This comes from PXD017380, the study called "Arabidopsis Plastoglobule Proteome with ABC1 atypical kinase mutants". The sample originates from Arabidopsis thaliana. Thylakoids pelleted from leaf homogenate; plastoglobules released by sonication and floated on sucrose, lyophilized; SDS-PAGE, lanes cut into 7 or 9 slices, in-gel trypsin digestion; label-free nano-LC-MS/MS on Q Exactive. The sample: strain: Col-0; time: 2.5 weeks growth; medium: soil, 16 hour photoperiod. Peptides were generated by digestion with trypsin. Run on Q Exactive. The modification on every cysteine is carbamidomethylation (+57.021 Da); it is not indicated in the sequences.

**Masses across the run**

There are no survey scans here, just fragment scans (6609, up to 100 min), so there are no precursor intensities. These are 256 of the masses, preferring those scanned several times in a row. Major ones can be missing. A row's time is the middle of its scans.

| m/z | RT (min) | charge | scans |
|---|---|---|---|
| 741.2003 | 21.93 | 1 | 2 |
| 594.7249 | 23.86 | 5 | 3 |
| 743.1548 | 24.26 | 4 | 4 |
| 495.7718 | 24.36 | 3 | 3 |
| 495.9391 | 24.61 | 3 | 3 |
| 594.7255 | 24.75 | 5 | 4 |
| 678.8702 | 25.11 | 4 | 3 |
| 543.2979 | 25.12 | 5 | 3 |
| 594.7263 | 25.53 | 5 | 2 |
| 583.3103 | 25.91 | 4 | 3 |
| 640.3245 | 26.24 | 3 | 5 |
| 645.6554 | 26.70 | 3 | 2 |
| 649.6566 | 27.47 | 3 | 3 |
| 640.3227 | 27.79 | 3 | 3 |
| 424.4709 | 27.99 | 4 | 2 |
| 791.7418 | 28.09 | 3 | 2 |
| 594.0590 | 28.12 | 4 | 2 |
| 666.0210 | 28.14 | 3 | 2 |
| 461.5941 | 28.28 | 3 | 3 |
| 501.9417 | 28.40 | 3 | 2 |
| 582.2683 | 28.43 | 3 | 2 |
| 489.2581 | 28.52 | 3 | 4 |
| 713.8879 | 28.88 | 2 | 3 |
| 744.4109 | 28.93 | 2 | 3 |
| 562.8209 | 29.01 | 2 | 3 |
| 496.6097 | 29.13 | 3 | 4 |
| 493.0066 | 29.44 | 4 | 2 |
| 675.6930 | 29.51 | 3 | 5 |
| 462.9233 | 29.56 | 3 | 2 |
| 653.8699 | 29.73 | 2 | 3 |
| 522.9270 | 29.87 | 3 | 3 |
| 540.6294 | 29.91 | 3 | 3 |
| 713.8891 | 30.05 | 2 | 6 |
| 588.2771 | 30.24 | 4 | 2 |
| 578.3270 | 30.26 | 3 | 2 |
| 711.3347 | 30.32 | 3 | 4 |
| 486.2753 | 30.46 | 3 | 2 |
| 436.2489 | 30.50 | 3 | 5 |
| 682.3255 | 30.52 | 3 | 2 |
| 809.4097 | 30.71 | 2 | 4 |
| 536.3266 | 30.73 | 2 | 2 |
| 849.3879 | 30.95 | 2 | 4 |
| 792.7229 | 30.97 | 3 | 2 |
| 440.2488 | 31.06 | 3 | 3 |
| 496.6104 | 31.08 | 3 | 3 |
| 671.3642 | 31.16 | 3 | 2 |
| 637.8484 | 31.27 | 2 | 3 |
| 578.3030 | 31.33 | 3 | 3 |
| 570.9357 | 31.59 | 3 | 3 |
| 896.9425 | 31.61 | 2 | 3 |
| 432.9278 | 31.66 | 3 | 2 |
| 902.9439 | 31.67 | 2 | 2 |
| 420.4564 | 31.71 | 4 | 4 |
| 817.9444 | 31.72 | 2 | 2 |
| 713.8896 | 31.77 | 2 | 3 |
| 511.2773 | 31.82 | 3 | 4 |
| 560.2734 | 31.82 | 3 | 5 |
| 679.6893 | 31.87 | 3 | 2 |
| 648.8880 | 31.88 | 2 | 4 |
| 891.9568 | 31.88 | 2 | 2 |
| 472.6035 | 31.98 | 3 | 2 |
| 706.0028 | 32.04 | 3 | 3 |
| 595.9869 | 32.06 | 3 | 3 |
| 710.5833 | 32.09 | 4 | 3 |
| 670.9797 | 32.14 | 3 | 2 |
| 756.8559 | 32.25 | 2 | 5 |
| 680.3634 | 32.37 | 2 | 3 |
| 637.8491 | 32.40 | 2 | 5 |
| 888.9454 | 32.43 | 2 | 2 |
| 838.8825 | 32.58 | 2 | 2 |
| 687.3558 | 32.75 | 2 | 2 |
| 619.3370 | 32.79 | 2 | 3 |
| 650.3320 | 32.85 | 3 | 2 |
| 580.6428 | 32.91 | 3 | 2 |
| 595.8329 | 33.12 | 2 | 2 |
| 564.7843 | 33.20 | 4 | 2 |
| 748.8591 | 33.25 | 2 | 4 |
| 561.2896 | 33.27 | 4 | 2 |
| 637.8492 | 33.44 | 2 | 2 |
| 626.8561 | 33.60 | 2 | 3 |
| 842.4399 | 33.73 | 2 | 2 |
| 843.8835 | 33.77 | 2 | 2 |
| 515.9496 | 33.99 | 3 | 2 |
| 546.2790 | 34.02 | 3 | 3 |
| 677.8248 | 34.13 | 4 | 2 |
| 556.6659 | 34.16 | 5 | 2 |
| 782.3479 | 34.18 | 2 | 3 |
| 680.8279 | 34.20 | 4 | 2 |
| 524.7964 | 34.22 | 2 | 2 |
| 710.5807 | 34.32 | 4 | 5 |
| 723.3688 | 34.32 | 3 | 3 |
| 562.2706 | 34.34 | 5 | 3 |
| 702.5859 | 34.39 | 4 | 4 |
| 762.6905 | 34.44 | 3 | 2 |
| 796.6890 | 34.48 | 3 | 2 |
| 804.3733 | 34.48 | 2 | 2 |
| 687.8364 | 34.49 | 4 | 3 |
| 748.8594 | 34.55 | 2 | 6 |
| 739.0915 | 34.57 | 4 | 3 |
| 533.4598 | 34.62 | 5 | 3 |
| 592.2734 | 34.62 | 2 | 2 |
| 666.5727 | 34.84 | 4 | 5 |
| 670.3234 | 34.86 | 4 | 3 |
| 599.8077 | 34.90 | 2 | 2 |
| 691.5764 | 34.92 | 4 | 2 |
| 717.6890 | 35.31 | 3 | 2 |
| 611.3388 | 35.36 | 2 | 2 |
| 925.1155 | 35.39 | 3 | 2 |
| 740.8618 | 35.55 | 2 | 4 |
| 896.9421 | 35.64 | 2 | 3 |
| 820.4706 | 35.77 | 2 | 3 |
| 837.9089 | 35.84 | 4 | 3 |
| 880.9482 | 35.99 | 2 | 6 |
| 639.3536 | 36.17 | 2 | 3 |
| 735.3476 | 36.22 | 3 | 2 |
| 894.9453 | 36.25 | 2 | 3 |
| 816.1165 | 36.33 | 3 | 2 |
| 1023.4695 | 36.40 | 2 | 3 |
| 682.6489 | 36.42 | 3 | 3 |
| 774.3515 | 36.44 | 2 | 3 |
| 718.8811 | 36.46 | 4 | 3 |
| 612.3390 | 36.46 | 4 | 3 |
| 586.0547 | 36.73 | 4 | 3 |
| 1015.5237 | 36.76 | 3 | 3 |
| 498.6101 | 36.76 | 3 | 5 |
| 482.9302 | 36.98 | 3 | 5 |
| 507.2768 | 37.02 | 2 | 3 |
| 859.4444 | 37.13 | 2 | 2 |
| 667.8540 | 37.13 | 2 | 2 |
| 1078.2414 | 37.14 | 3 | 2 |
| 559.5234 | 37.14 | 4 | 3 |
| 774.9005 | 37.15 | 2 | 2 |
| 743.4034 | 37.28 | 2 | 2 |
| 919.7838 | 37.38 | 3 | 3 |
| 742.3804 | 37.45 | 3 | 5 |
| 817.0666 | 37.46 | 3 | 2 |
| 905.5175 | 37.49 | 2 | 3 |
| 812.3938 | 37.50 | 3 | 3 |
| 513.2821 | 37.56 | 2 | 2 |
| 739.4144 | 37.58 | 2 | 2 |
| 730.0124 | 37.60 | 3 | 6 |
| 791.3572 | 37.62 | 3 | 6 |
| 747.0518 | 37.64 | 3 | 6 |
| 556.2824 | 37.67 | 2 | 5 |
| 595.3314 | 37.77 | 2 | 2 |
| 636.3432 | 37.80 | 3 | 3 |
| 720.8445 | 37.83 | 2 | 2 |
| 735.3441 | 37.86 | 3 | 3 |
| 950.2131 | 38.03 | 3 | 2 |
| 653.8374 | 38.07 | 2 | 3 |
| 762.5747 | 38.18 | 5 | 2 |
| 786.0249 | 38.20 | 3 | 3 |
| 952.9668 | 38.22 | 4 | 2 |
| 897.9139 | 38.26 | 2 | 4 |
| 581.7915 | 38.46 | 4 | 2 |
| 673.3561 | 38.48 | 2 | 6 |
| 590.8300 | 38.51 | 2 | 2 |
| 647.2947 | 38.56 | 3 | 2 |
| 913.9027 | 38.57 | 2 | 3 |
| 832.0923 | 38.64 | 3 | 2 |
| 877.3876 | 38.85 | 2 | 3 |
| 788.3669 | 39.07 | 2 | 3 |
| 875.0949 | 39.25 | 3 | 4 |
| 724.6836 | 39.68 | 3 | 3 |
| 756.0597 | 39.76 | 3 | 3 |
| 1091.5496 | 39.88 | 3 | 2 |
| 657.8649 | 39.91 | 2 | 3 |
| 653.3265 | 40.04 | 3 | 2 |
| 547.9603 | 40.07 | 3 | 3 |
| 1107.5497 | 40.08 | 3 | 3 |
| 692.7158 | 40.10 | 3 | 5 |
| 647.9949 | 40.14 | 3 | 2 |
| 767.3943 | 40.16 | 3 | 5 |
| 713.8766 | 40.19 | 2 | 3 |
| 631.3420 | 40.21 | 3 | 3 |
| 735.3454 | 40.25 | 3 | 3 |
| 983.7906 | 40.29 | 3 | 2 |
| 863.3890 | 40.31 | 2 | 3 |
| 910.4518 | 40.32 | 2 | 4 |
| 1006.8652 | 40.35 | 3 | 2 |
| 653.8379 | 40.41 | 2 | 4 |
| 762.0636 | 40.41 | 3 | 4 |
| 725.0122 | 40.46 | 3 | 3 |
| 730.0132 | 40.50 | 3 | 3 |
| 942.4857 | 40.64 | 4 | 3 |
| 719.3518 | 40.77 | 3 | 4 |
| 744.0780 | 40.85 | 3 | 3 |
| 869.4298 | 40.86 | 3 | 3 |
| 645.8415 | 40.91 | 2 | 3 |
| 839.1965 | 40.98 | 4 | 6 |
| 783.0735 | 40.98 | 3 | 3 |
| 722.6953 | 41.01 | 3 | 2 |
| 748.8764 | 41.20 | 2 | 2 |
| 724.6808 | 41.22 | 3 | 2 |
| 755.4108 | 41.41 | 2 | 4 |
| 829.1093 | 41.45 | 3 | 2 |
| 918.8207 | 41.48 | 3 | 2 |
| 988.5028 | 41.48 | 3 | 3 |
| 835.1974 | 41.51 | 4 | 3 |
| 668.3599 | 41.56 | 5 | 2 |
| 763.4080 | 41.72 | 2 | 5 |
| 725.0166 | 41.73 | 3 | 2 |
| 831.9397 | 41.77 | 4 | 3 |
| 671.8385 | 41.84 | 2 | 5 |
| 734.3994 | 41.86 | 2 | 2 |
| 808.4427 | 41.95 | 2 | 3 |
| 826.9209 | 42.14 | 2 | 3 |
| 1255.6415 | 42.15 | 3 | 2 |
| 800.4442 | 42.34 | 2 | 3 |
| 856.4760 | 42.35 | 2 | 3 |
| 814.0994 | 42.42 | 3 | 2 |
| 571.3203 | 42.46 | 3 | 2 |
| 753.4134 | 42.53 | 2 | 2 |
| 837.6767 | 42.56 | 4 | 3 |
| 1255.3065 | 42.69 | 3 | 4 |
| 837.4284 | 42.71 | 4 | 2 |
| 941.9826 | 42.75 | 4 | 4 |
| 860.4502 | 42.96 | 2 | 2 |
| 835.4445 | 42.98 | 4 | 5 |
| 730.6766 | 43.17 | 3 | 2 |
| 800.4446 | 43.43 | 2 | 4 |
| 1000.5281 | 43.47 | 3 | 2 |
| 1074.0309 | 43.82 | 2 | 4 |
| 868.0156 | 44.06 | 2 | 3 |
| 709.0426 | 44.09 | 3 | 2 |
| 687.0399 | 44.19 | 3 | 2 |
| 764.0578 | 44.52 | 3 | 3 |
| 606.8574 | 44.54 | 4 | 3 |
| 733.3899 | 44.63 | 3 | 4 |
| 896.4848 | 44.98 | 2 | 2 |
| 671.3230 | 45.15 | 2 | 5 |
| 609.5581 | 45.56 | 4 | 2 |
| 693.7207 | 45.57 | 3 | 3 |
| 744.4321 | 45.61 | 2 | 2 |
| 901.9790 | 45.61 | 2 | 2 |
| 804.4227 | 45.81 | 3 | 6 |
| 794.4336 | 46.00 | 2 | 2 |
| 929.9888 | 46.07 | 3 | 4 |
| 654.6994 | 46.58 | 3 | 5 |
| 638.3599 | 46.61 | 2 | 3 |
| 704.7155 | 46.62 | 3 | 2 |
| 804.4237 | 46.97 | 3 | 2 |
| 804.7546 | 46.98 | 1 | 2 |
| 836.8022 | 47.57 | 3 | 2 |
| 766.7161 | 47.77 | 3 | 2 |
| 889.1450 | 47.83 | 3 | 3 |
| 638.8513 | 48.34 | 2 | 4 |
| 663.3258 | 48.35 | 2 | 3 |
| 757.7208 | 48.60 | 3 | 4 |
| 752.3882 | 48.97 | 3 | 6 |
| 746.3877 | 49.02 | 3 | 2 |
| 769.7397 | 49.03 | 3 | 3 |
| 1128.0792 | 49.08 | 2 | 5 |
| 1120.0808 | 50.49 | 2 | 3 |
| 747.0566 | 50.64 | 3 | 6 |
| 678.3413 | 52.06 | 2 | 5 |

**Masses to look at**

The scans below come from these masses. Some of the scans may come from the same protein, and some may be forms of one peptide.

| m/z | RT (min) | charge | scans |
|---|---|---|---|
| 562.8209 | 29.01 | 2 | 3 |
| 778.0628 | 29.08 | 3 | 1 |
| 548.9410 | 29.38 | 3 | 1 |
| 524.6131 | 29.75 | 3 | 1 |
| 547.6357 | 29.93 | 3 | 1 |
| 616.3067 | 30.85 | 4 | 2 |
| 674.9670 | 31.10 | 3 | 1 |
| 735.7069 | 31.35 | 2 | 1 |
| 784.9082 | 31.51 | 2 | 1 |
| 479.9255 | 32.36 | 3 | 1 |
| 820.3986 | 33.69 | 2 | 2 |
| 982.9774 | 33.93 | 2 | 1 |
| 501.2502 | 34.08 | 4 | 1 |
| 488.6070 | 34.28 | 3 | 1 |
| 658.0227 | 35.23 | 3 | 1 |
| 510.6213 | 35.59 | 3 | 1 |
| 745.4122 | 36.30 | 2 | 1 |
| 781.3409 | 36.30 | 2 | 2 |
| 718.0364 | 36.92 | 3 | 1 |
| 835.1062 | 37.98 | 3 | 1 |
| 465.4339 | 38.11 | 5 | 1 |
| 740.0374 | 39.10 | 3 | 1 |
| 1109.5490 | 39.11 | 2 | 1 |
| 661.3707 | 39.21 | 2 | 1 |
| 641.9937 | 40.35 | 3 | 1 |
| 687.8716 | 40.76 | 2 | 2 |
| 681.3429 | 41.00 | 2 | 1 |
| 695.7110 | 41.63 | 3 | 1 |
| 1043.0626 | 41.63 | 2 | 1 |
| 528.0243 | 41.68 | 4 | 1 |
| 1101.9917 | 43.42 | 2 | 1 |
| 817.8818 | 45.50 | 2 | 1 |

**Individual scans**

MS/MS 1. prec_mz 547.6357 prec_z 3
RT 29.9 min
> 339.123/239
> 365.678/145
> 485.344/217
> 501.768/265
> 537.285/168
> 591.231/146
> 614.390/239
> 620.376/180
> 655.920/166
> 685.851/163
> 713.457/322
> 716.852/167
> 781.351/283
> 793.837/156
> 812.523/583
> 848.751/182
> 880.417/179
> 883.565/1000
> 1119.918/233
Assignment: SNEAENIAVVEKPLK, 90%
Source protein: Isoamylase 1, chloroplastic (ISA1, O04196)
Explained peaks:
> 339.123/239 unassigned
> 365.678/145 unassigned
> 485.344/217 y4
> 501.768/265 unassigned
> 537.285/168 unassigned
> 591.231/146 unassigned
> 614.390/239 y5
> 620.376/180 y11(2+)
> 655.920/166 unassigned
> 685.851/163 unassigned
> 713.457/322 y6
> 716.852/167 unassigned
> 781.351/283 unassigned
> 793.837/156 unassigned
> 812.523/583 y7
> 848.751/182 unassigned
> 880.417/179 unassigned
> 883.565/1000 y8
> 1119.918/233 unassigned

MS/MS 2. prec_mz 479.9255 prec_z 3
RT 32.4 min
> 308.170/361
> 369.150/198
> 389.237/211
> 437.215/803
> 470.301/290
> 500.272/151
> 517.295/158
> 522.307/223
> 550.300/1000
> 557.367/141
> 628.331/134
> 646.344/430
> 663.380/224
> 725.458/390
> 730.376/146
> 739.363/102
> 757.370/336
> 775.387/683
Assignment: AHVELLEEQLEK, 99%
Source protein: Probable starch synthase 4, chloroplastic/amyloplastic (SS4, Q0WVX5)
Explained peaks:
> 308.170/361 b3
> 369.150/198 unassigned
> 389.237/211 y3
> 437.215/803 b4
> 470.301/290 unassigned
> 500.272/151 y4-17
> 517.295/158 y4
> 522.307/223 unassigned
> 550.300/1000 b5
> 557.367/141 unassigned
> 628.331/134 y5-18
> 646.344/430 y5
> 663.380/224 b6
> 725.458/390 unassigned
> 730.376/146 unassigned
> 739.363/102 unassigned
> 757.370/336 y6-18
> 775.387/683 y6

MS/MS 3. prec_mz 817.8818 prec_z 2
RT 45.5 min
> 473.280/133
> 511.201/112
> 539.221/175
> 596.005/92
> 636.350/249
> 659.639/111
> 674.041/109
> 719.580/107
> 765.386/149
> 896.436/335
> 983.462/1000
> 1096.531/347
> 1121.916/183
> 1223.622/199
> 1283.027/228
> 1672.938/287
Assignment: [Gln->pyro-Glu]-QTYYLSMEYLQGR, 99%
Source protein: Alpha-glucan phosphorylase 2, cytosolic (PHS2, Q9SD76)
Explained peaks:
> 473.280/133 y4
> 511.201/112 unassigned
> 539.221/175 b4
> 596.005/92 unassigned
> 636.350/249 y5
> 659.639/111 unassigned
> 674.041/109 unassigned
> 719.580/107 unassigned
> 765.386/149 y6
> 896.436/335 y7
> 983.462/1000 y8
> 1096.531/347 y9
> 1121.916/183 unassigned
> 1223.622/199 unassigned
> 1283.027/228 unassigned
> 1672.938/287 unassigned

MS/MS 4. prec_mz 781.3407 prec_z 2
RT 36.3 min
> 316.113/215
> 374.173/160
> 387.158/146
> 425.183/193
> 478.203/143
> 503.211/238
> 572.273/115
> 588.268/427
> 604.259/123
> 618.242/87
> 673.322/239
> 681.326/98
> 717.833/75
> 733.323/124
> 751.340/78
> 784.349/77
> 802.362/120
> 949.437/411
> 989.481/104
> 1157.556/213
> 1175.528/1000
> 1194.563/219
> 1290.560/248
Assignment: none found

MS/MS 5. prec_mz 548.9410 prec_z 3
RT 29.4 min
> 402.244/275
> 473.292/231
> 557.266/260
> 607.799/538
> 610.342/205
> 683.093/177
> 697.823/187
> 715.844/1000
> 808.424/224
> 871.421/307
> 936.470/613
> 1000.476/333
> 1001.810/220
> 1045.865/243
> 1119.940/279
Assignment: TLSETLENM[Oxidation]HALNR, 99%
Source protein: Glutamyl-tRNA reductase 1, chloroplastic (HEMA1, P42804)
Explained peaks:
> 402.244/275 y3
> 473.292/231 y4
> 557.266/260 y9(2+)
> 607.799/538 y10(2+)
> 610.342/205 y5
> 683.093/177 unassigned
> 697.823/187 unassigned
> 715.844/1000 y12(2+)
> 808.424/224 unassigned
> 871.421/307 y7
> 936.470/613 y8-64
> 1000.476/333 y8
> 1001.810/220 unassigned
> 1045.865/243 unassigned
> 1119.940/279 unassigned

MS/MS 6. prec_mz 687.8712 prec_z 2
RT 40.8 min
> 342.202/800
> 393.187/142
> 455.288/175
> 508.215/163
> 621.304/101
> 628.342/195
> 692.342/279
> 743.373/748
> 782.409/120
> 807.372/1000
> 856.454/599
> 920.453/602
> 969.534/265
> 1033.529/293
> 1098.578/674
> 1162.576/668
Assignment: IVELIDALDAM[Oxidation]R, 99%
Source protein: T6K12.12 protein (T6K12.12, Q9M8Y2)
Explained peaks:
> 342.202/800 b3
> 393.187/142 y3
> 455.288/175 b4
> 508.215/163 y4
> 621.304/101 y5
> 628.342/195 y6-64
> 692.342/279 y6
> 743.373/748 y7-64
> 782.409/120 unassigned
> 807.372/1000 y7
> 856.454/599 y8-64
> 920.453/602 y8
> 969.534/265 y9-64
> 1033.529/293 y9
> 1098.578/674 y10-64
> 1162.576/668 y10

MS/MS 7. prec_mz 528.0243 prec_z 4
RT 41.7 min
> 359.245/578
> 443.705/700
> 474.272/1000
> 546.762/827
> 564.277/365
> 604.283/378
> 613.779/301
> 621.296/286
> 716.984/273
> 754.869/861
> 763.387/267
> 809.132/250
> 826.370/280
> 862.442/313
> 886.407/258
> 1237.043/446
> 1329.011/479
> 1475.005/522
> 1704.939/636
Assignment: ALTNAIGNLNLQGPYADALR and an aluminium ion in place of three protons (+23.958 Da), position not fixed by the fragments, 40% / another sequence or form, 60%
Source protein: Alpha-glucan phosphorylase 2, cytosolic (PHS2, Q9SD76), if the peptide is right
Explained peaks:
> 359.245/578 y3
> 443.705/700 y8(2+)
> 474.272/1000 unassigned
> 546.762/827 unassigned
> 564.277/365 y10(2+)
> 604.283/378 unassigned
> 613.779/301 unassigned
> 621.296/286 y11(2+)
> 716.984/273 unassigned
> 754.869/861 y14-17(2+)
> 763.387/267 unassigned
> 809.132/250 unassigned
> 826.370/280 unassigned
> 862.442/313 unassigned
> 886.407/258 y8
> 1237.043/446 unassigned
> 1329.011/479 unassigned
> 1475.005/522 unassigned
> 1704.939/636 unassigned

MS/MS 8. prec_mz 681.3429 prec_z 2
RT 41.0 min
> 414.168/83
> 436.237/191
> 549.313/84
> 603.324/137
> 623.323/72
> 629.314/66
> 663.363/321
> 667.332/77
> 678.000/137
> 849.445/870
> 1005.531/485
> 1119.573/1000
Assignment: NQNGVWNLFGGR, 99%
Source protein: Alpha-amylase 3, chloroplastic (AMY3, Q94A41)
Explained peaks:
> 414.168/83 b4
> 436.237/191 y4
> 549.313/84 y5
> 603.324/137 unassigned
> 623.323/72 unassigned
> 629.314/66 unassigned
> 663.363/321 y6
> 667.332/77 unassigned
> 678.000/137 unassigned
> 849.445/870 y7
> 1005.531/485 y9
> 1119.573/1000 y10

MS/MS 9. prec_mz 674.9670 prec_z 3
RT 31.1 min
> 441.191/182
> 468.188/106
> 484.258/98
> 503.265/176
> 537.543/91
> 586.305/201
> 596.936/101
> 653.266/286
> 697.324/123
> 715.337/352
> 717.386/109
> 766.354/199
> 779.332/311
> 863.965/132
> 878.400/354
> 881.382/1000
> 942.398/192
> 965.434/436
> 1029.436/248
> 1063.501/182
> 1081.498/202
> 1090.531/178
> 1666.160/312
Assignment: AGDHSNALDISYEM[Oxidation]EAAGR, 90%
Source protein: T6K12.12 protein (T6K12.12, Q9M8Y2)
Explained peaks:
> 441.191/182 b9(2+)
> 468.188/106 b5
> 484.258/98 unassigned
> 503.265/176 y5
> 537.543/91 unassigned
> 586.305/201 unassigned
> 596.936/101 unassigned
> 653.266/286 b7
> 697.324/123 unassigned
> 715.337/352 y7-64
> 717.386/109 unassigned
> 766.354/199 b8
> 779.332/311 y7
> 863.965/132 unassigned
> 878.400/354 y8-64
> 881.382/1000 b9
> 942.398/192 y8
> 965.434/436 y9-64
> 1029.436/248 y9
> 1063.501/182 b11-18
> 1081.498/202 b11
> 1090.531/178 unassigned
> 1666.160/312 unassigned

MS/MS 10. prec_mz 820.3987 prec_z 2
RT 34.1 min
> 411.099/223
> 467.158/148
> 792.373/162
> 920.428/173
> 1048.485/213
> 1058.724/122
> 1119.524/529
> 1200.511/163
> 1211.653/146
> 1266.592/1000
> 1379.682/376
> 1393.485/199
Assignment: YPIFAQQNYENPR, 99%
Source protein: Cytochrome f (petA, P56771)
Explained peaks:
> 411.099/223 unassigned
> 467.158/148 unassigned
> 792.373/162 y6
> 920.428/173 y7
> 1048.485/213 y8
> 1058.724/122 unassigned
> 1119.524/529 y9
> 1200.511/163 unassigned
> 1211.653/146 unassigned
> 1266.592/1000 y10
> 1379.682/376 y11
> 1393.485/199 unassigned

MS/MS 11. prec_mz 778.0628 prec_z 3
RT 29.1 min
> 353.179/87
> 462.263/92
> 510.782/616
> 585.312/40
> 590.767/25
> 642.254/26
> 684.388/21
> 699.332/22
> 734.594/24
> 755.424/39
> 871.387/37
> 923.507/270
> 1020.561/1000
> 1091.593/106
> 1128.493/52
Assignment: ELQAEQNNSNLAPPAAVATHTR, 90%
Source protein: Probable splicing factor 3A subunit 1 (At1g14650, Q8RXF1)
Explained peaks:
> 353.179/87 b3-18
> 462.263/92 y9(2+)
> 510.782/616 y10(2+)
> 585.312/40 y5
> 590.767/25 unassigned
> 642.254/26 unassigned
> 684.388/21 y6
> 699.332/22 b6
> 734.594/24 unassigned
> 755.424/39 y7
> 871.387/37 unassigned
> 923.507/270 y9
> 1020.561/1000 y10
> 1091.593/106 y11
> 1128.493/52 b10

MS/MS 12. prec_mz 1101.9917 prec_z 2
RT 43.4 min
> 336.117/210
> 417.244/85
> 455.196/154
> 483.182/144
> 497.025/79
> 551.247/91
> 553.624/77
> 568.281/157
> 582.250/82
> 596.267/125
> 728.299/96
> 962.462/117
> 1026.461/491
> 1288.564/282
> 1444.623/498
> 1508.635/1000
Assignment: GDYFLVGYDFPSYM[Oxidation]DAQAK, 90%
Source protein: Alpha-glucan phosphorylase 2, cytosolic (PHS2, Q9SD76)
Explained peaks:
> 336.117/210 b3
> 417.244/85 y4
> 455.196/154 unassigned
> 483.182/144 b4
> 497.025/79 unassigned
> 551.247/91 unassigned
> 553.624/77 unassigned
> 568.281/157 unassigned
> 582.250/82 unassigned
> 596.267/125 b5
> 728.299/96 unassigned
> 962.462/117 unassigned
> 1026.461/491 y9
> 1288.564/282 y11
> 1444.623/498 unassigned
> 1508.635/1000 y13

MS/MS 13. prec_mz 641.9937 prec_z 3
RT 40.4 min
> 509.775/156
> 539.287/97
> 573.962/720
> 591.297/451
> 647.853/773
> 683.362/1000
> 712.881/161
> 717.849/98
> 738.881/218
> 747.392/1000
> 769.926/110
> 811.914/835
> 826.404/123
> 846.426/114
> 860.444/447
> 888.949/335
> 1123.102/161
Assignment: FGPEQALYATAESLRDR, 99%
Source protein: Alpha-glucan phosphorylase 2, cytosolic (PHS2, Q9SD76)
Explained peaks:
> 509.775/156 y9(2+)
> 539.287/97 int. PEQAL
> 573.962/720 y15(3+)
> 591.297/451 y10(2+)
> 647.853/773 y11(2+)
> 683.362/1000 y12(2+)
> 712.881/161 unassigned
> 717.849/98 unassigned
> 738.881/218 y13-17(2+)
> 747.392/1000 y13(2+)
> 769.926/110 unassigned
> 811.914/835 y14(2+)
> 826.404/123 unassigned
> 846.426/114 unassigned
> 860.444/447 y15(2+)
> 888.949/335 y16(2+)
> 1123.102/161 unassigned

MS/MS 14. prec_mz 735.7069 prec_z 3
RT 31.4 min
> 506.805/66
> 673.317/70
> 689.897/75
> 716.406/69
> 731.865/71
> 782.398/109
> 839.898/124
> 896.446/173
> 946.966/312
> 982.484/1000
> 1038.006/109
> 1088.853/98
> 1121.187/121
Assignment: LQATLDTVQSTEEVREETR, 90%
Source protein: Nuclear-pore anchor (NUA, A4GSN8)
Explained peaks:
> 506.805/66 unassigned
> 673.317/70 unassigned
> 689.897/75 unassigned
> 716.406/69 unassigned
> 731.865/71 y12(2+)
> 782.398/109 y13(2+)
> 839.898/124 y14(2+)
> 896.446/173 y15(2+)
> 946.966/312 y16(2+)
> 982.484/1000 y17(2+)
> 1038.006/109 y18-17(2+)
> 1088.853/98 unassigned
> 1121.187/121 unassigned

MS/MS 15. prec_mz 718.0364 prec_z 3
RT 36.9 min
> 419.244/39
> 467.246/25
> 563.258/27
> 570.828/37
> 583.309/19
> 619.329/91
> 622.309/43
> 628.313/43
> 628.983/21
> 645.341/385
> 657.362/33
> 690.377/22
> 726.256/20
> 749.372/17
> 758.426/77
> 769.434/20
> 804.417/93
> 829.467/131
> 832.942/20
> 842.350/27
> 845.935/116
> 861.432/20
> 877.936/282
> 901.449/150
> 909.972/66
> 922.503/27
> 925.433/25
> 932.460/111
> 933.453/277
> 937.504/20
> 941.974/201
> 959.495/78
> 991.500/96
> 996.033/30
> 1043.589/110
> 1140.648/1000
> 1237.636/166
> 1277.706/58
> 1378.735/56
Assignment: VAVQM[Oxidation]NDTHPTLAIPELMR, 99%
Source protein: Alpha-glucan phosphorylase 2, cytosolic (PHS2, Q9SD76)
Explained peaks:
> 419.244/39 y3
> 467.246/25 unassigned
> 563.258/27 unassigned
> 570.828/37 y10(2+)
> 583.309/19 unassigned
> 619.329/91 unassigned
> 622.309/43 unassigned
> 628.313/43 y5-17
> 628.983/21 unassigned
> 645.341/385 y5
> 657.362/33 unassigned
> 690.377/22 unassigned
> 726.256/20 unassigned
> 749.372/17 unassigned
> 758.426/77 y6
> 769.434/20 unassigned
> 804.417/93 y14(2+)
> 829.467/131 y7
> 832.942/20 unassigned
> 842.350/27 unassigned
> 845.935/116 y15-64(2+)
> 861.432/20 unassigned
> 877.936/282 y15(2+)
> 901.449/150 unassigned
> 909.972/66 unassigned
> 922.503/27 unassigned
> 925.433/25 unassigned
> 932.460/111 unassigned
> 933.453/277 y16-17(2+)
> 937.504/20 unassigned
> 941.974/201 y16(2+)
> 959.495/78 y17-64(2+)
> 991.500/96 y17(2+)
> 996.033/30 unassigned
> 1043.589/110 y9
> 1140.648/1000 y10
> 1237.636/166 unassigned
> 1277.706/58 y11
> 1378.735/56 unassigned

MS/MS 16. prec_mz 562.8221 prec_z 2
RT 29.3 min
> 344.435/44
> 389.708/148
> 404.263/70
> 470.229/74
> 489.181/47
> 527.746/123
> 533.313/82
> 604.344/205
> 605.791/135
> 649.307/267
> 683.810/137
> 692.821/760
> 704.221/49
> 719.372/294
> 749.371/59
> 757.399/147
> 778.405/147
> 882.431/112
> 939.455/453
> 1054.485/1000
Assignment: GIRHGAERTK, 75% / another sequence or form, 25%
Source protein: hypothetical protein (AT9943_LOCUS2698, A0A7G2DXC4), if the peptide is right
Explained peaks:
> 344.435/44 unassigned
> 389.708/148 unassigned
> 404.263/70 y3
> 470.229/74 unassigned
> 489.181/47 unassigned
> 527.746/123 unassigned
> 533.313/82 y4
> 604.344/205 y5
> 605.791/135 unassigned
> 649.307/267 unassigned
> 683.810/137 unassigned
> 692.821/760 unassigned
> 704.221/49 unassigned
> 719.372/294 unassigned
> 749.371/59 unassigned
> 757.399/147 unassigned
> 778.405/147 unassigned
> 882.431/112 unassigned
> 939.455/453 unassigned
> 1054.485/1000 unassigned

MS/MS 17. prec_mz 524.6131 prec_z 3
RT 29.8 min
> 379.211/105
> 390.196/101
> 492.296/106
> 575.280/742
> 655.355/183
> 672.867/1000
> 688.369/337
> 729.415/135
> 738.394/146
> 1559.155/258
Assignment: ALGHLYTQLGQNEK, 90%
Source protein: Protein CTR9 homolog (VIP6, B5X0I6)
Explained peaks:
> 379.211/105 b4
> 390.196/101 y3
> 492.296/106 b5
> 575.280/742 y5
> 655.355/183 b6
> 672.867/1000 unassigned
> 688.369/337 y6
> 729.415/135 unassigned
> 738.394/146 b7-18
> 1559.155/258 unassigned

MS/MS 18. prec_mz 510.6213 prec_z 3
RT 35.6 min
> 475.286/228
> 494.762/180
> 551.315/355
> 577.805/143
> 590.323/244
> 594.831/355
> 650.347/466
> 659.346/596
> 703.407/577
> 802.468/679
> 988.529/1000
Assignment: VIESLGEVLDKAEK, 99%
Source protein: Translation initiation factor IF-2, chloroplastic (At1g17220, Q9SHI1)
Explained peaks:
> 475.286/228 y4
> 494.762/180 y9(2+)
> 551.315/355 y10(2+)
> 577.805/143 unassigned
> 590.323/244 y5
> 594.831/355 y11(2+)
> 650.347/466 y12-18(2+)
> 659.346/596 y12(2+)
> 703.407/577 y6
> 802.468/679 y7
> 988.529/1000 y9

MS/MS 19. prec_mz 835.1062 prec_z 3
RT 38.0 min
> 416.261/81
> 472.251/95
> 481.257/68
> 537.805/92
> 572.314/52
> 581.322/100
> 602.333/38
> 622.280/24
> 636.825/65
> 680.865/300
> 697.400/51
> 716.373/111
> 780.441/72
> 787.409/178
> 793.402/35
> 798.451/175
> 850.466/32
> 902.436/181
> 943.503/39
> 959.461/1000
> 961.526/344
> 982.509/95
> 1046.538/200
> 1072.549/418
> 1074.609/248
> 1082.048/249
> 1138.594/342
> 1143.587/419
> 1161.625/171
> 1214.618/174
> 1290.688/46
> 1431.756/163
Assignment: RVQLAETYLSQAALGDANADAIGR, 99%
Source protein: Ribulose bisphosphate carboxylase/oxygenase activase, chloroplastic (RCA, P10896)
Explained peaks:
> 416.261/81 y4
> 472.251/95 b8-18(2+)
> 481.257/68 b8(2+)
> 537.805/92 b9(2+)
> 572.314/52 b10-18(2+)
> 581.322/100 b10(2+)
> 602.333/38 y6
> 622.280/24 unassigned
> 636.825/65 b11-17(2+)
> 680.865/300 b12(2+)
> 697.400/51 b6
> 716.373/111 y7
> 780.441/72 b7-18
> 787.409/178 y8
> 793.402/35 unassigned
> 798.451/175 b7
> 850.466/32 unassigned
> 902.436/181 y9
> 943.503/39 b8-18
> 959.461/1000 y10
> 961.526/344 b8
> 982.509/95 unassigned
> 1046.538/200 unassigned
> 1072.549/418 y11
> 1074.609/248 b9
> 1082.048/249 unassigned
> 1138.594/342 unassigned
> 1143.587/419 y12
> 1161.625/171 b10
> 1214.618/174 y13
> 1290.688/46 unassigned
> 1431.756/163 b13

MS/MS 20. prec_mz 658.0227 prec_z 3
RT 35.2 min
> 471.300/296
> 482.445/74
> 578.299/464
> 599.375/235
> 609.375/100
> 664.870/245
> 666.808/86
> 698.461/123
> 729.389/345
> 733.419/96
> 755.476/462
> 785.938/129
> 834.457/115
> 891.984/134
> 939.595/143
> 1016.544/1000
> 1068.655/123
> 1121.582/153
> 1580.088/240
Assignment: ATQTIEEMEALGVKPNIK, 90%
Source protein: Pentatricopeptide repeat-containing protein At5g04810, chloroplastic (PPR4, Q0WMY5)
Explained peaks:
> 471.300/296 y4
> 482.445/74 unassigned
> 578.299/464 unassigned
> 599.375/235 unassigned
> 609.375/100 unassigned
> 664.870/245 y12(2+)
> 666.808/86 unassigned
> 698.461/123 y6
> 729.389/345 y13(2+)
> 733.419/96 unassigned
> 755.476/462 y7
> 785.938/129 y14(2+)
> 834.457/115 unassigned
> 891.984/134 y16-17(2+)
> 939.595/143 y9
> 1016.544/1000 unassigned
> 1068.655/123 y10
> 1121.582/153 unassigned
> 1580.088/240 unassigned

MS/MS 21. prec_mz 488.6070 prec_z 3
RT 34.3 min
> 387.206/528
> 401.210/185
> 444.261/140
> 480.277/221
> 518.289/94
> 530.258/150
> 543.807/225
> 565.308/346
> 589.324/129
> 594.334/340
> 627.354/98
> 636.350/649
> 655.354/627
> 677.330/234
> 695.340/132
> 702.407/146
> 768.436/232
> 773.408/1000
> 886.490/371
Assignment: IYTSLIHAYAVGR, 99%
Source protein: Pentatricopeptide repeat-containing protein At5g04810, chloroplastic (PPR4, Q0WMY5)
Explained peaks:
> 387.206/528 y7(2+)
> 401.210/185 unassigned
> 444.261/140 unassigned
> 480.277/221 unassigned
> 518.289/94 unassigned
> 530.258/150 unassigned
> 543.807/225 y10(2+)
> 565.308/346 y5
> 589.324/129 unassigned
> 594.334/340 y11(2+)
> 627.354/98 unassigned
> 636.350/649 y6
> 655.354/627 unassigned
> 677.330/234 unassigned
> 695.340/132 unassigned
> 702.407/146 unassigned
> 768.436/232 unassigned
> 773.408/1000 y7
> 886.490/371 y8

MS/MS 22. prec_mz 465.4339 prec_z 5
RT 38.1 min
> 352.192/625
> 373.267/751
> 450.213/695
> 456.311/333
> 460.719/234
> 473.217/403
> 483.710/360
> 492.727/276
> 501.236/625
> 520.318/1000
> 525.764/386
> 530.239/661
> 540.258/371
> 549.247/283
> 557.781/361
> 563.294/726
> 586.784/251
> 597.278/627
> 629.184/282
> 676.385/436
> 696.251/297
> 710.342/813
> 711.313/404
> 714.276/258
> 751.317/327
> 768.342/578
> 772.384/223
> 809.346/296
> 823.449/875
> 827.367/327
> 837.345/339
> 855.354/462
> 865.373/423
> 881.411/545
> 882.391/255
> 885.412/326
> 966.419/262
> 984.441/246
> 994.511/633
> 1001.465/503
Assignment: IITHPNFNGNTLDNDIM[Oxidation]LIK and an aluminium ion in place of three protons (+23.958 Da), position not fixed by the fragments, 40% / another sequence or form, 60%
Source protein: Trypsin (P00761, Sus scrofa), a common contaminant, if the peptide is right
Explained peaks:
> 352.192/625 unassigned
> 373.267/751 unassigned
> 450.213/695 int. THPN
> 456.311/333 unassigned
> 460.719/234 unassigned
> 473.217/403 int. PNFN
> 483.710/360 unassigned
> 492.727/276 y8-17(2+)
> 501.236/625 y8(2+)
> 520.318/1000 y4
> 525.764/386 unassigned
> 530.239/661 int. PNFNG
> 540.258/371 unassigned
> 549.247/283 unassigned
> 557.781/361 y9(2+)
> 563.294/726 unassigned
> 586.784/251 unassigned
> 597.278/627 unassigned
> 629.184/282 unassigned
> 676.385/436 b6
> 696.251/297 unassigned
> 710.342/813 b13-18(2+)
> 711.313/404 unassigned
> 714.276/258 unassigned
> 751.317/327 unassigned
> 768.342/578 unassigned
> 772.384/223 y6
> 809.346/296 unassigned
> 823.449/875 b7
> 827.367/327 unassigned
> 837.345/339 b15-17(2+)
> 855.354/462 unassigned
> 865.373/423 unassigned
> 881.411/545 y15(2+)
> 882.391/255 unassigned
> 885.412/326 unassigned
> 966.419/262 unassigned
> 984.441/246 y8-17
> 994.511/633 b9
> 1001.465/503 y8

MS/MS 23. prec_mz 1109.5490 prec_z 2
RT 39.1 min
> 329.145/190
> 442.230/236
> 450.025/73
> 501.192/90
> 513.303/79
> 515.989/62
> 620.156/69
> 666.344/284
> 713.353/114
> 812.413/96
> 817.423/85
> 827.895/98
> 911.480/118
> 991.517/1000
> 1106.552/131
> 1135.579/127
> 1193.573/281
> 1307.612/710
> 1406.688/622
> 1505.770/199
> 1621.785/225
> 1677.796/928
Assignment: LVNDVGDVVNSDPEVNEYLK, 90%
Source protein: Alpha-glucan phosphorylase 2, cytosolic (PHS2, Q9SD76)
Explained peaks:
> 329.145/190 int. VND
> 442.230/236 b4
> 450.025/73 unassigned
> 501.192/90 unassigned
> 513.303/79 unassigned
> 515.989/62 unassigned
> 620.156/69 unassigned
> 666.344/284 y5
> 713.353/114 b7
> 812.413/96 b8
> 817.423/85 unassigned
> 827.895/98 unassigned
> 911.480/118 b9
> 991.517/1000 y8
> 1106.552/131 y9
> 1135.579/127 unassigned
> 1193.573/281 y10
> 1307.612/710 y11
> 1406.688/622 y12
> 1505.770/199 y13
> 1621.785/225 unassigned
> 1677.796/928 y15

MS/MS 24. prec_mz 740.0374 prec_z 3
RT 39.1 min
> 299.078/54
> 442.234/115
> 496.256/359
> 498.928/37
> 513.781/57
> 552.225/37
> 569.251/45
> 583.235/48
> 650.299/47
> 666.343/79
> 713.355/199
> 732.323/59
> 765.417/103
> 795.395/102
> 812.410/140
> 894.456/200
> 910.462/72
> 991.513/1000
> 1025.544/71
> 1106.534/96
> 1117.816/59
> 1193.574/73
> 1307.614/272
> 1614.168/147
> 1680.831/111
The same neutral mass as scan 23, at another charge and at about the same time. Shared peaks include that scan's b4, b7, b8, y5, y8, y9, y10 and y11.
Assignment: LVNDVGDVVNSDPEVNEYLK, 99%
Source protein: Alpha-glucan phosphorylase 2, cytosolic (PHS2, Q9SD76)
Explained peaks:
> 299.078/54 unassigned
> 442.234/115 b4
> 496.256/359 y8(2+)
> 498.928/37 unassigned
> 513.781/57 unassigned
> 552.225/37 unassigned
> 569.251/45 unassigned
> 583.235/48 unassigned
> 650.299/47 unassigned
> 666.343/79 y5
> 713.355/199 b7
> 732.323/59 int. PEVNEY
> 765.417/103 y6
> 795.395/102 b8-17
> 812.410/140 b8
> 894.456/200 y7
> 910.462/72 unassigned
> 991.513/1000 y8
> 1025.544/71 b10
> 1106.534/96 y9
> 1117.816/59 unassigned
> 1193.574/73 y10
> 1307.614/272 y11
> 1614.168/147 unassigned
> 1680.831/111 unassigned

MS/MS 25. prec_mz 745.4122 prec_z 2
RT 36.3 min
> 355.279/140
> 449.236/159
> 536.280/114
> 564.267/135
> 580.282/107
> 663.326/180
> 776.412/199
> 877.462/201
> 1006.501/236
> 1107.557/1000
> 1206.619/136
Assignment: LGLVTETLVDSNTK, 99%
Source protein: At2g46910/F14M4.26 (Q93YZ4)
Explained peaks:
> 355.279/140 unassigned
> 449.236/159 y4
> 536.280/114 unassigned
> 564.267/135 y5
> 580.282/107 unassigned
> 663.326/180 y6
> 776.412/199 y7
> 877.462/201 y8
> 1006.501/236 y9
> 1107.557/1000 y10
> 1206.619/136 y11

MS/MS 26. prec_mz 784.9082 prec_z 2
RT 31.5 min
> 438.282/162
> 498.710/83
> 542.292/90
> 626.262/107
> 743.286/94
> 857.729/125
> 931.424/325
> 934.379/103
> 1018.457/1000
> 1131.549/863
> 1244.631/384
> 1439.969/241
Assignment: NPLLISGEANENAAR, 90%
Source protein: Protein translocase subunit SECA2, chloroplastic (SECA2, D8WUA4)
Explained peaks:
> 438.282/162 unassigned
> 498.710/83 unassigned
> 542.292/90 unassigned
> 626.262/107 unassigned
> 743.286/94 unassigned
> 857.729/125 unassigned
> 931.424/325 y9
> 934.379/103 unassigned
> 1018.457/1000 y10
> 1131.549/863 y11
> 1244.631/384 y12
> 1439.969/241 unassigned

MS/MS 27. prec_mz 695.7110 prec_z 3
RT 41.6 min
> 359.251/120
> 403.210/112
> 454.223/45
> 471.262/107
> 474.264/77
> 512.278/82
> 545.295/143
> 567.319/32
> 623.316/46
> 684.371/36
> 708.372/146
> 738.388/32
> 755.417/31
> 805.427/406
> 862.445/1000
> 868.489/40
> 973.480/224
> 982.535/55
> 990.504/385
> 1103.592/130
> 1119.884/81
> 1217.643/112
Assignment: ALTNAIGNLNLQGPYADALR, 99%
Source protein: Alpha-glucan phosphorylase 2, cytosolic (PHS2, Q9SD76)
Explained peaks:
> 359.251/120 unassigned
> 403.210/112 y7(2+)
> 454.223/45 b5-17
> 471.262/107 b5
> 474.264/77 y4
> 512.278/82 unassigned
> 545.295/143 y5
> 567.319/32 b6-17
> 623.316/46 unassigned
> 684.371/36 unassigned
> 708.372/146 y6
> 738.388/32 b8-17
> 755.417/31 b8
> 805.427/406 y7
> 862.445/1000 y8
> 868.489/40 b9
> 973.480/224 y9-17
> 982.535/55 b10
> 990.504/385 y9
> 1103.592/130 y10
> 1119.884/81 unassigned
> 1217.643/112 y11

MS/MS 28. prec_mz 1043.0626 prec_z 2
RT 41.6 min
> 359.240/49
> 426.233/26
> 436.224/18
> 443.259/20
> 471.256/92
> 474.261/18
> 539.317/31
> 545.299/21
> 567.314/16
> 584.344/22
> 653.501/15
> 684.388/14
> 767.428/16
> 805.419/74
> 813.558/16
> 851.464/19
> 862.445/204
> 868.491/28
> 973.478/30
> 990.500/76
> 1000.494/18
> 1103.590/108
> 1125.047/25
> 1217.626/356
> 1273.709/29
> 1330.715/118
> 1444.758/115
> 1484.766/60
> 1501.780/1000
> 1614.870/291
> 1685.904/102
Same neutral mass as scan 27, in a different charge state and at about the same time. Shared peaks include scan 27's b9, y4, y5, y7, y8, y9, y10 and y11.
Assignment: ALTNAIGNLNLQGPYADALR, 99%
Source protein: Alpha-glucan phosphorylase 2, cytosolic (PHS2, Q9SD76)
Explained peaks:
> 359.240/49 y3
> 426.233/26 unassigned
> 436.224/18 unassigned
> 443.259/20 unassigned
> 471.256/92 b5
> 474.261/18 y4
> 539.317/31 unassigned
> 545.299/21 y5
> 567.314/16 b6-17
> 584.344/22 b6
> 653.501/15 unassigned
> 684.388/14 unassigned
> 767.428/16 unassigned
> 805.419/74 y7
> 813.558/16 unassigned
> 851.464/19 b9-17
> 862.445/204 y8
> 868.491/28 b9
> 973.478/30 y9-17
> 990.500/76 y9
> 1000.494/18 unassigned
> 1103.590/108 y10
> 1125.047/25 unassigned
> 1217.626/356 y11
> 1273.709/29 unassigned
> 1330.715/118 y12
> 1444.758/115 y13
> 1484.766/60 y14-17
> 1501.780/1000 y14
> 1614.870/291 y15
> 1685.904/102 y16

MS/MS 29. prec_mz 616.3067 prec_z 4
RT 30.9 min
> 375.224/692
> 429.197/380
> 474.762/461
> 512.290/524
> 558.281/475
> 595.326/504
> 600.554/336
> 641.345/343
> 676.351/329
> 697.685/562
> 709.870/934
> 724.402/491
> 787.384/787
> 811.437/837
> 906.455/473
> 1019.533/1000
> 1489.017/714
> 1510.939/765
Assignment: SFHGLVVAHALNGDEQGAM[Oxidation]HSLR, 90%
Source protein: T6K12.12 protein (T6K12.12, Q9M8Y2)
Explained peaks:
> 375.224/692 unassigned
> 429.197/380 b4
> 474.762/461 b9(2+)
> 512.290/524 y4
> 558.281/475 unassigned
> 595.326/504 y5-64
> 600.554/336 unassigned
> 641.345/343 b6
> 676.351/329 unassigned
> 697.685/562 y20(3+)
> 709.870/934 b14(2+)
> 724.402/491 unassigned
> 787.384/787 y7
> 811.437/837 b8
> 906.455/473 unassigned
> 1019.533/1000 b10
> 1489.017/714 unassigned
> 1510.939/765 unassigned

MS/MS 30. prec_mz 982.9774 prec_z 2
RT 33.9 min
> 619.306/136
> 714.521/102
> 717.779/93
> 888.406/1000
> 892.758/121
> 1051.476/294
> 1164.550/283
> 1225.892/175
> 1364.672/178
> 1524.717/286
Assignment: AQQICTVLYPGDATENGK, 90%
Source protein: Alpha-glucan phosphorylase 2, cytosolic (PHS2, Q9SD76)
Explained peaks:
> 619.306/136 y6
> 714.521/102 unassigned
> 717.779/93 unassigned
> 888.406/1000 y9
> 892.758/121 unassigned
> 1051.476/294 y10
> 1164.550/283 y11
> 1225.892/175 unassigned
> 1364.672/178 y13
> 1524.717/286 y14

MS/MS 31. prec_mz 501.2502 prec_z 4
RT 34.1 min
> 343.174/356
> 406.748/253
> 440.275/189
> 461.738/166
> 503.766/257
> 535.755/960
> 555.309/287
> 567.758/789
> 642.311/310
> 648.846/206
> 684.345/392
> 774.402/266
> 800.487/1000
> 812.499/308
Assignment: VQDVAELLGM[Oxidation]M[Oxidation]VEDHKR, 90%
Source protein: T6K12.12 protein (T6K12.12, Q9M8Y2)
Explained peaks:
> 343.174/356 unassigned
> 406.748/253 unassigned
> 440.275/189 y3
> 461.738/166 unassigned
> 503.766/257 unassigned
> 535.755/960 y9-64(2+)
> 555.309/287 unassigned
> 567.758/789 y9(2+)
> 642.311/310 b6
> 648.846/206 unassigned
> 684.345/392 y5
> 774.402/266 unassigned
> 800.487/1000 unassigned
> 812.499/308 unassigned

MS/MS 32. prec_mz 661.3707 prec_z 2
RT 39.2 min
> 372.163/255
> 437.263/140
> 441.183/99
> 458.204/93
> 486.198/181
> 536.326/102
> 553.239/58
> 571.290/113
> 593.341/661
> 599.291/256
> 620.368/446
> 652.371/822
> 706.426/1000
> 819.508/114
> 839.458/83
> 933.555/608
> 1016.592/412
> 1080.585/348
Assignment: QLM[Oxidation]NILGVVYR, 99%
Source protein: Alpha-glucan phosphorylase 2, cytosolic (PHS2, Q9SD76)
Explained peaks:
> 372.163/255 b3-17
> 437.263/140 unassigned
> 441.183/99 unassigned
> 458.204/93 unassigned
> 486.198/181 b4-17
> 536.326/102 y4
> 553.239/58 unassigned
> 571.290/113 unassigned
> 593.341/661 y5
> 599.291/256 b5-17
> 620.368/446 unassigned
> 652.371/822 precursor-18(2+)
> 706.426/1000 y6
> 819.508/114 y7
> 839.458/83 unassigned
> 933.555/608 y8
> 1016.592/412 y9-64
> 1080.585/348 y9

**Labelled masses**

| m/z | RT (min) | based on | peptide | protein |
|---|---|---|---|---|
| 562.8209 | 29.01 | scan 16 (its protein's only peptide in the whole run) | GIRHGAERTK (uncertain) | hypothetical protein (A0A7G2DXC4), if the peptide is right (rests on one peptide) |
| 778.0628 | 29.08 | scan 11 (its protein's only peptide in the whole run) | ELQAEQNNSNLAPPAAVATHTR | At1g14650 (rests on one peptide) |
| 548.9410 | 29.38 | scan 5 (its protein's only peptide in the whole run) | TLSETLENM[Oxidation]HALNR | HEMA1 (rests on one peptide) |
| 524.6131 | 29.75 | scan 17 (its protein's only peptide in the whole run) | ALGHLYTQLGQNEK | VIP6 (rests on one peptide) |
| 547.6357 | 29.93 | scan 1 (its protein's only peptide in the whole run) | SNEAENIAVVEKPLK | ISA1 (rests on one peptide) |
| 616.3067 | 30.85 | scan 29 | SFHGLVVAHALNGDEQGAM[Oxidation]HSLR | T6K12.12 |
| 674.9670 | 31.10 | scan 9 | AGDHSNALDISYEM[Oxidation]EAAGR | T6K12.12 |
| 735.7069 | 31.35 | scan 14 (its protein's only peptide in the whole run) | LQATLDTVQSTEEVREETR | NUA (rests on one peptide) |
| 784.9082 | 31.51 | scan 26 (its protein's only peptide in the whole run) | NPLLISGEANENAAR | SECA2 (rests on one peptide) |
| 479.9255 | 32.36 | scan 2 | AHVELLEEQLEK | SS4 |
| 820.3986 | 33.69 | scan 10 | YPIFAQQNYENPR | petA |
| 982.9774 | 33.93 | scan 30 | AQQICTVLYPGDATENGK | PHS2 |
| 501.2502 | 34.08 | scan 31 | VQDVAELLGM[Oxidation]M[Oxidation]VEDHKR | T6K12.12 |
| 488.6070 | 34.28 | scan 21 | IYTSLIHAYAVGR | PPR4 |
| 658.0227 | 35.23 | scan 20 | ATQTIEEMEALGVKPNIK | PPR4 |
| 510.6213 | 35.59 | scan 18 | VIESLGEVLDKAEK | At1g17220 |
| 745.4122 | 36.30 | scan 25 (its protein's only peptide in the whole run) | LGLVTETLVDSNTK | At2g46910/F14M4.26 (Q93YZ4) (rests on one peptide) |
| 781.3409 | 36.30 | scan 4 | unassigned | - |
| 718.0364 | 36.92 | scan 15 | VAVQM[Oxidation]NDTHPTLAIPELMR | PHS2 |
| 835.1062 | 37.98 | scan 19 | RVQLAETYLSQAALGDANADAIGR | RCA |
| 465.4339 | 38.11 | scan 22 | IITHPNFNGNTLDNDIM[Oxidation]LIK + an aluminium ion in place of three protons (+23.958 Da) (site open) (only a guess) | Trypsin (P00761) of Sus scrofa, a contaminant, if the peptide is right |
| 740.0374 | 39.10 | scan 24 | LVNDVGDVVNSDPEVNEYLK | PHS2 |
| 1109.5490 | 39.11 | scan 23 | LVNDVGDVVNSDPEVNEYLK | PHS2 |
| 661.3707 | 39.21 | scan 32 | QLM[Oxidation]NILGVVYR | PHS2 |
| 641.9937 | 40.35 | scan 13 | FGPEQALYATAESLRDR | PHS2 |
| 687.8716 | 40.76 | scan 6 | IVELIDALDAM[Oxidation]R | T6K12.12 |
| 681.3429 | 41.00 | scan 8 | NQNGVWNLFGGR | AMY3 |
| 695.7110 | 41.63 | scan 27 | ALTNAIGNLNLQGPYADALR | PHS2 |
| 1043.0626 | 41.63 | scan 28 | ALTNAIGNLNLQGPYADALR | PHS2 |
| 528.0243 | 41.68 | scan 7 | ALTNAIGNLNLQGPYADALR and an aluminium ion in place of three protons (+23.958 Da), position not fixed by the fragments (only a guess) | PHS2, if the peptide is right |
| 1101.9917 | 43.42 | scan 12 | GDYFLVGYDFPSYM[Oxidation]DAQAK | PHS2 |
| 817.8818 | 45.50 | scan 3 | [Gln->pyro-Glu]-QTYYLSMEYLQGR | PHS2 |

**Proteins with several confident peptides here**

- Scans 3, 12, 13, 15, 23, 24, 27, 28, 30 and 32: 8 peptides of Alpha-glucan phosphorylase 2, cytosolic (PHS2, Q9SD76). These scans cover residues 49-65, 84-116, 277-294, 335-353, 580-590, 629-648 and 776-794 of its 841 residues. Scan 7 may belong here too.
- Scans 6, 9, 29 and 31: 4 peptides of T6K12.12 protein (T6K12.12, Q9M8Y2). These scans cover residues 110-132, 225-243, 304-320 and 384-395 of its 913 residues.
- Scans 20 and 21: 2 peptides of Pentatricopeptide repeat-containing protein At5g04810, chloroplastic (PPR4, Q0WMY5). These scans cover residues 346-358 and 783-800 of its 952 residues.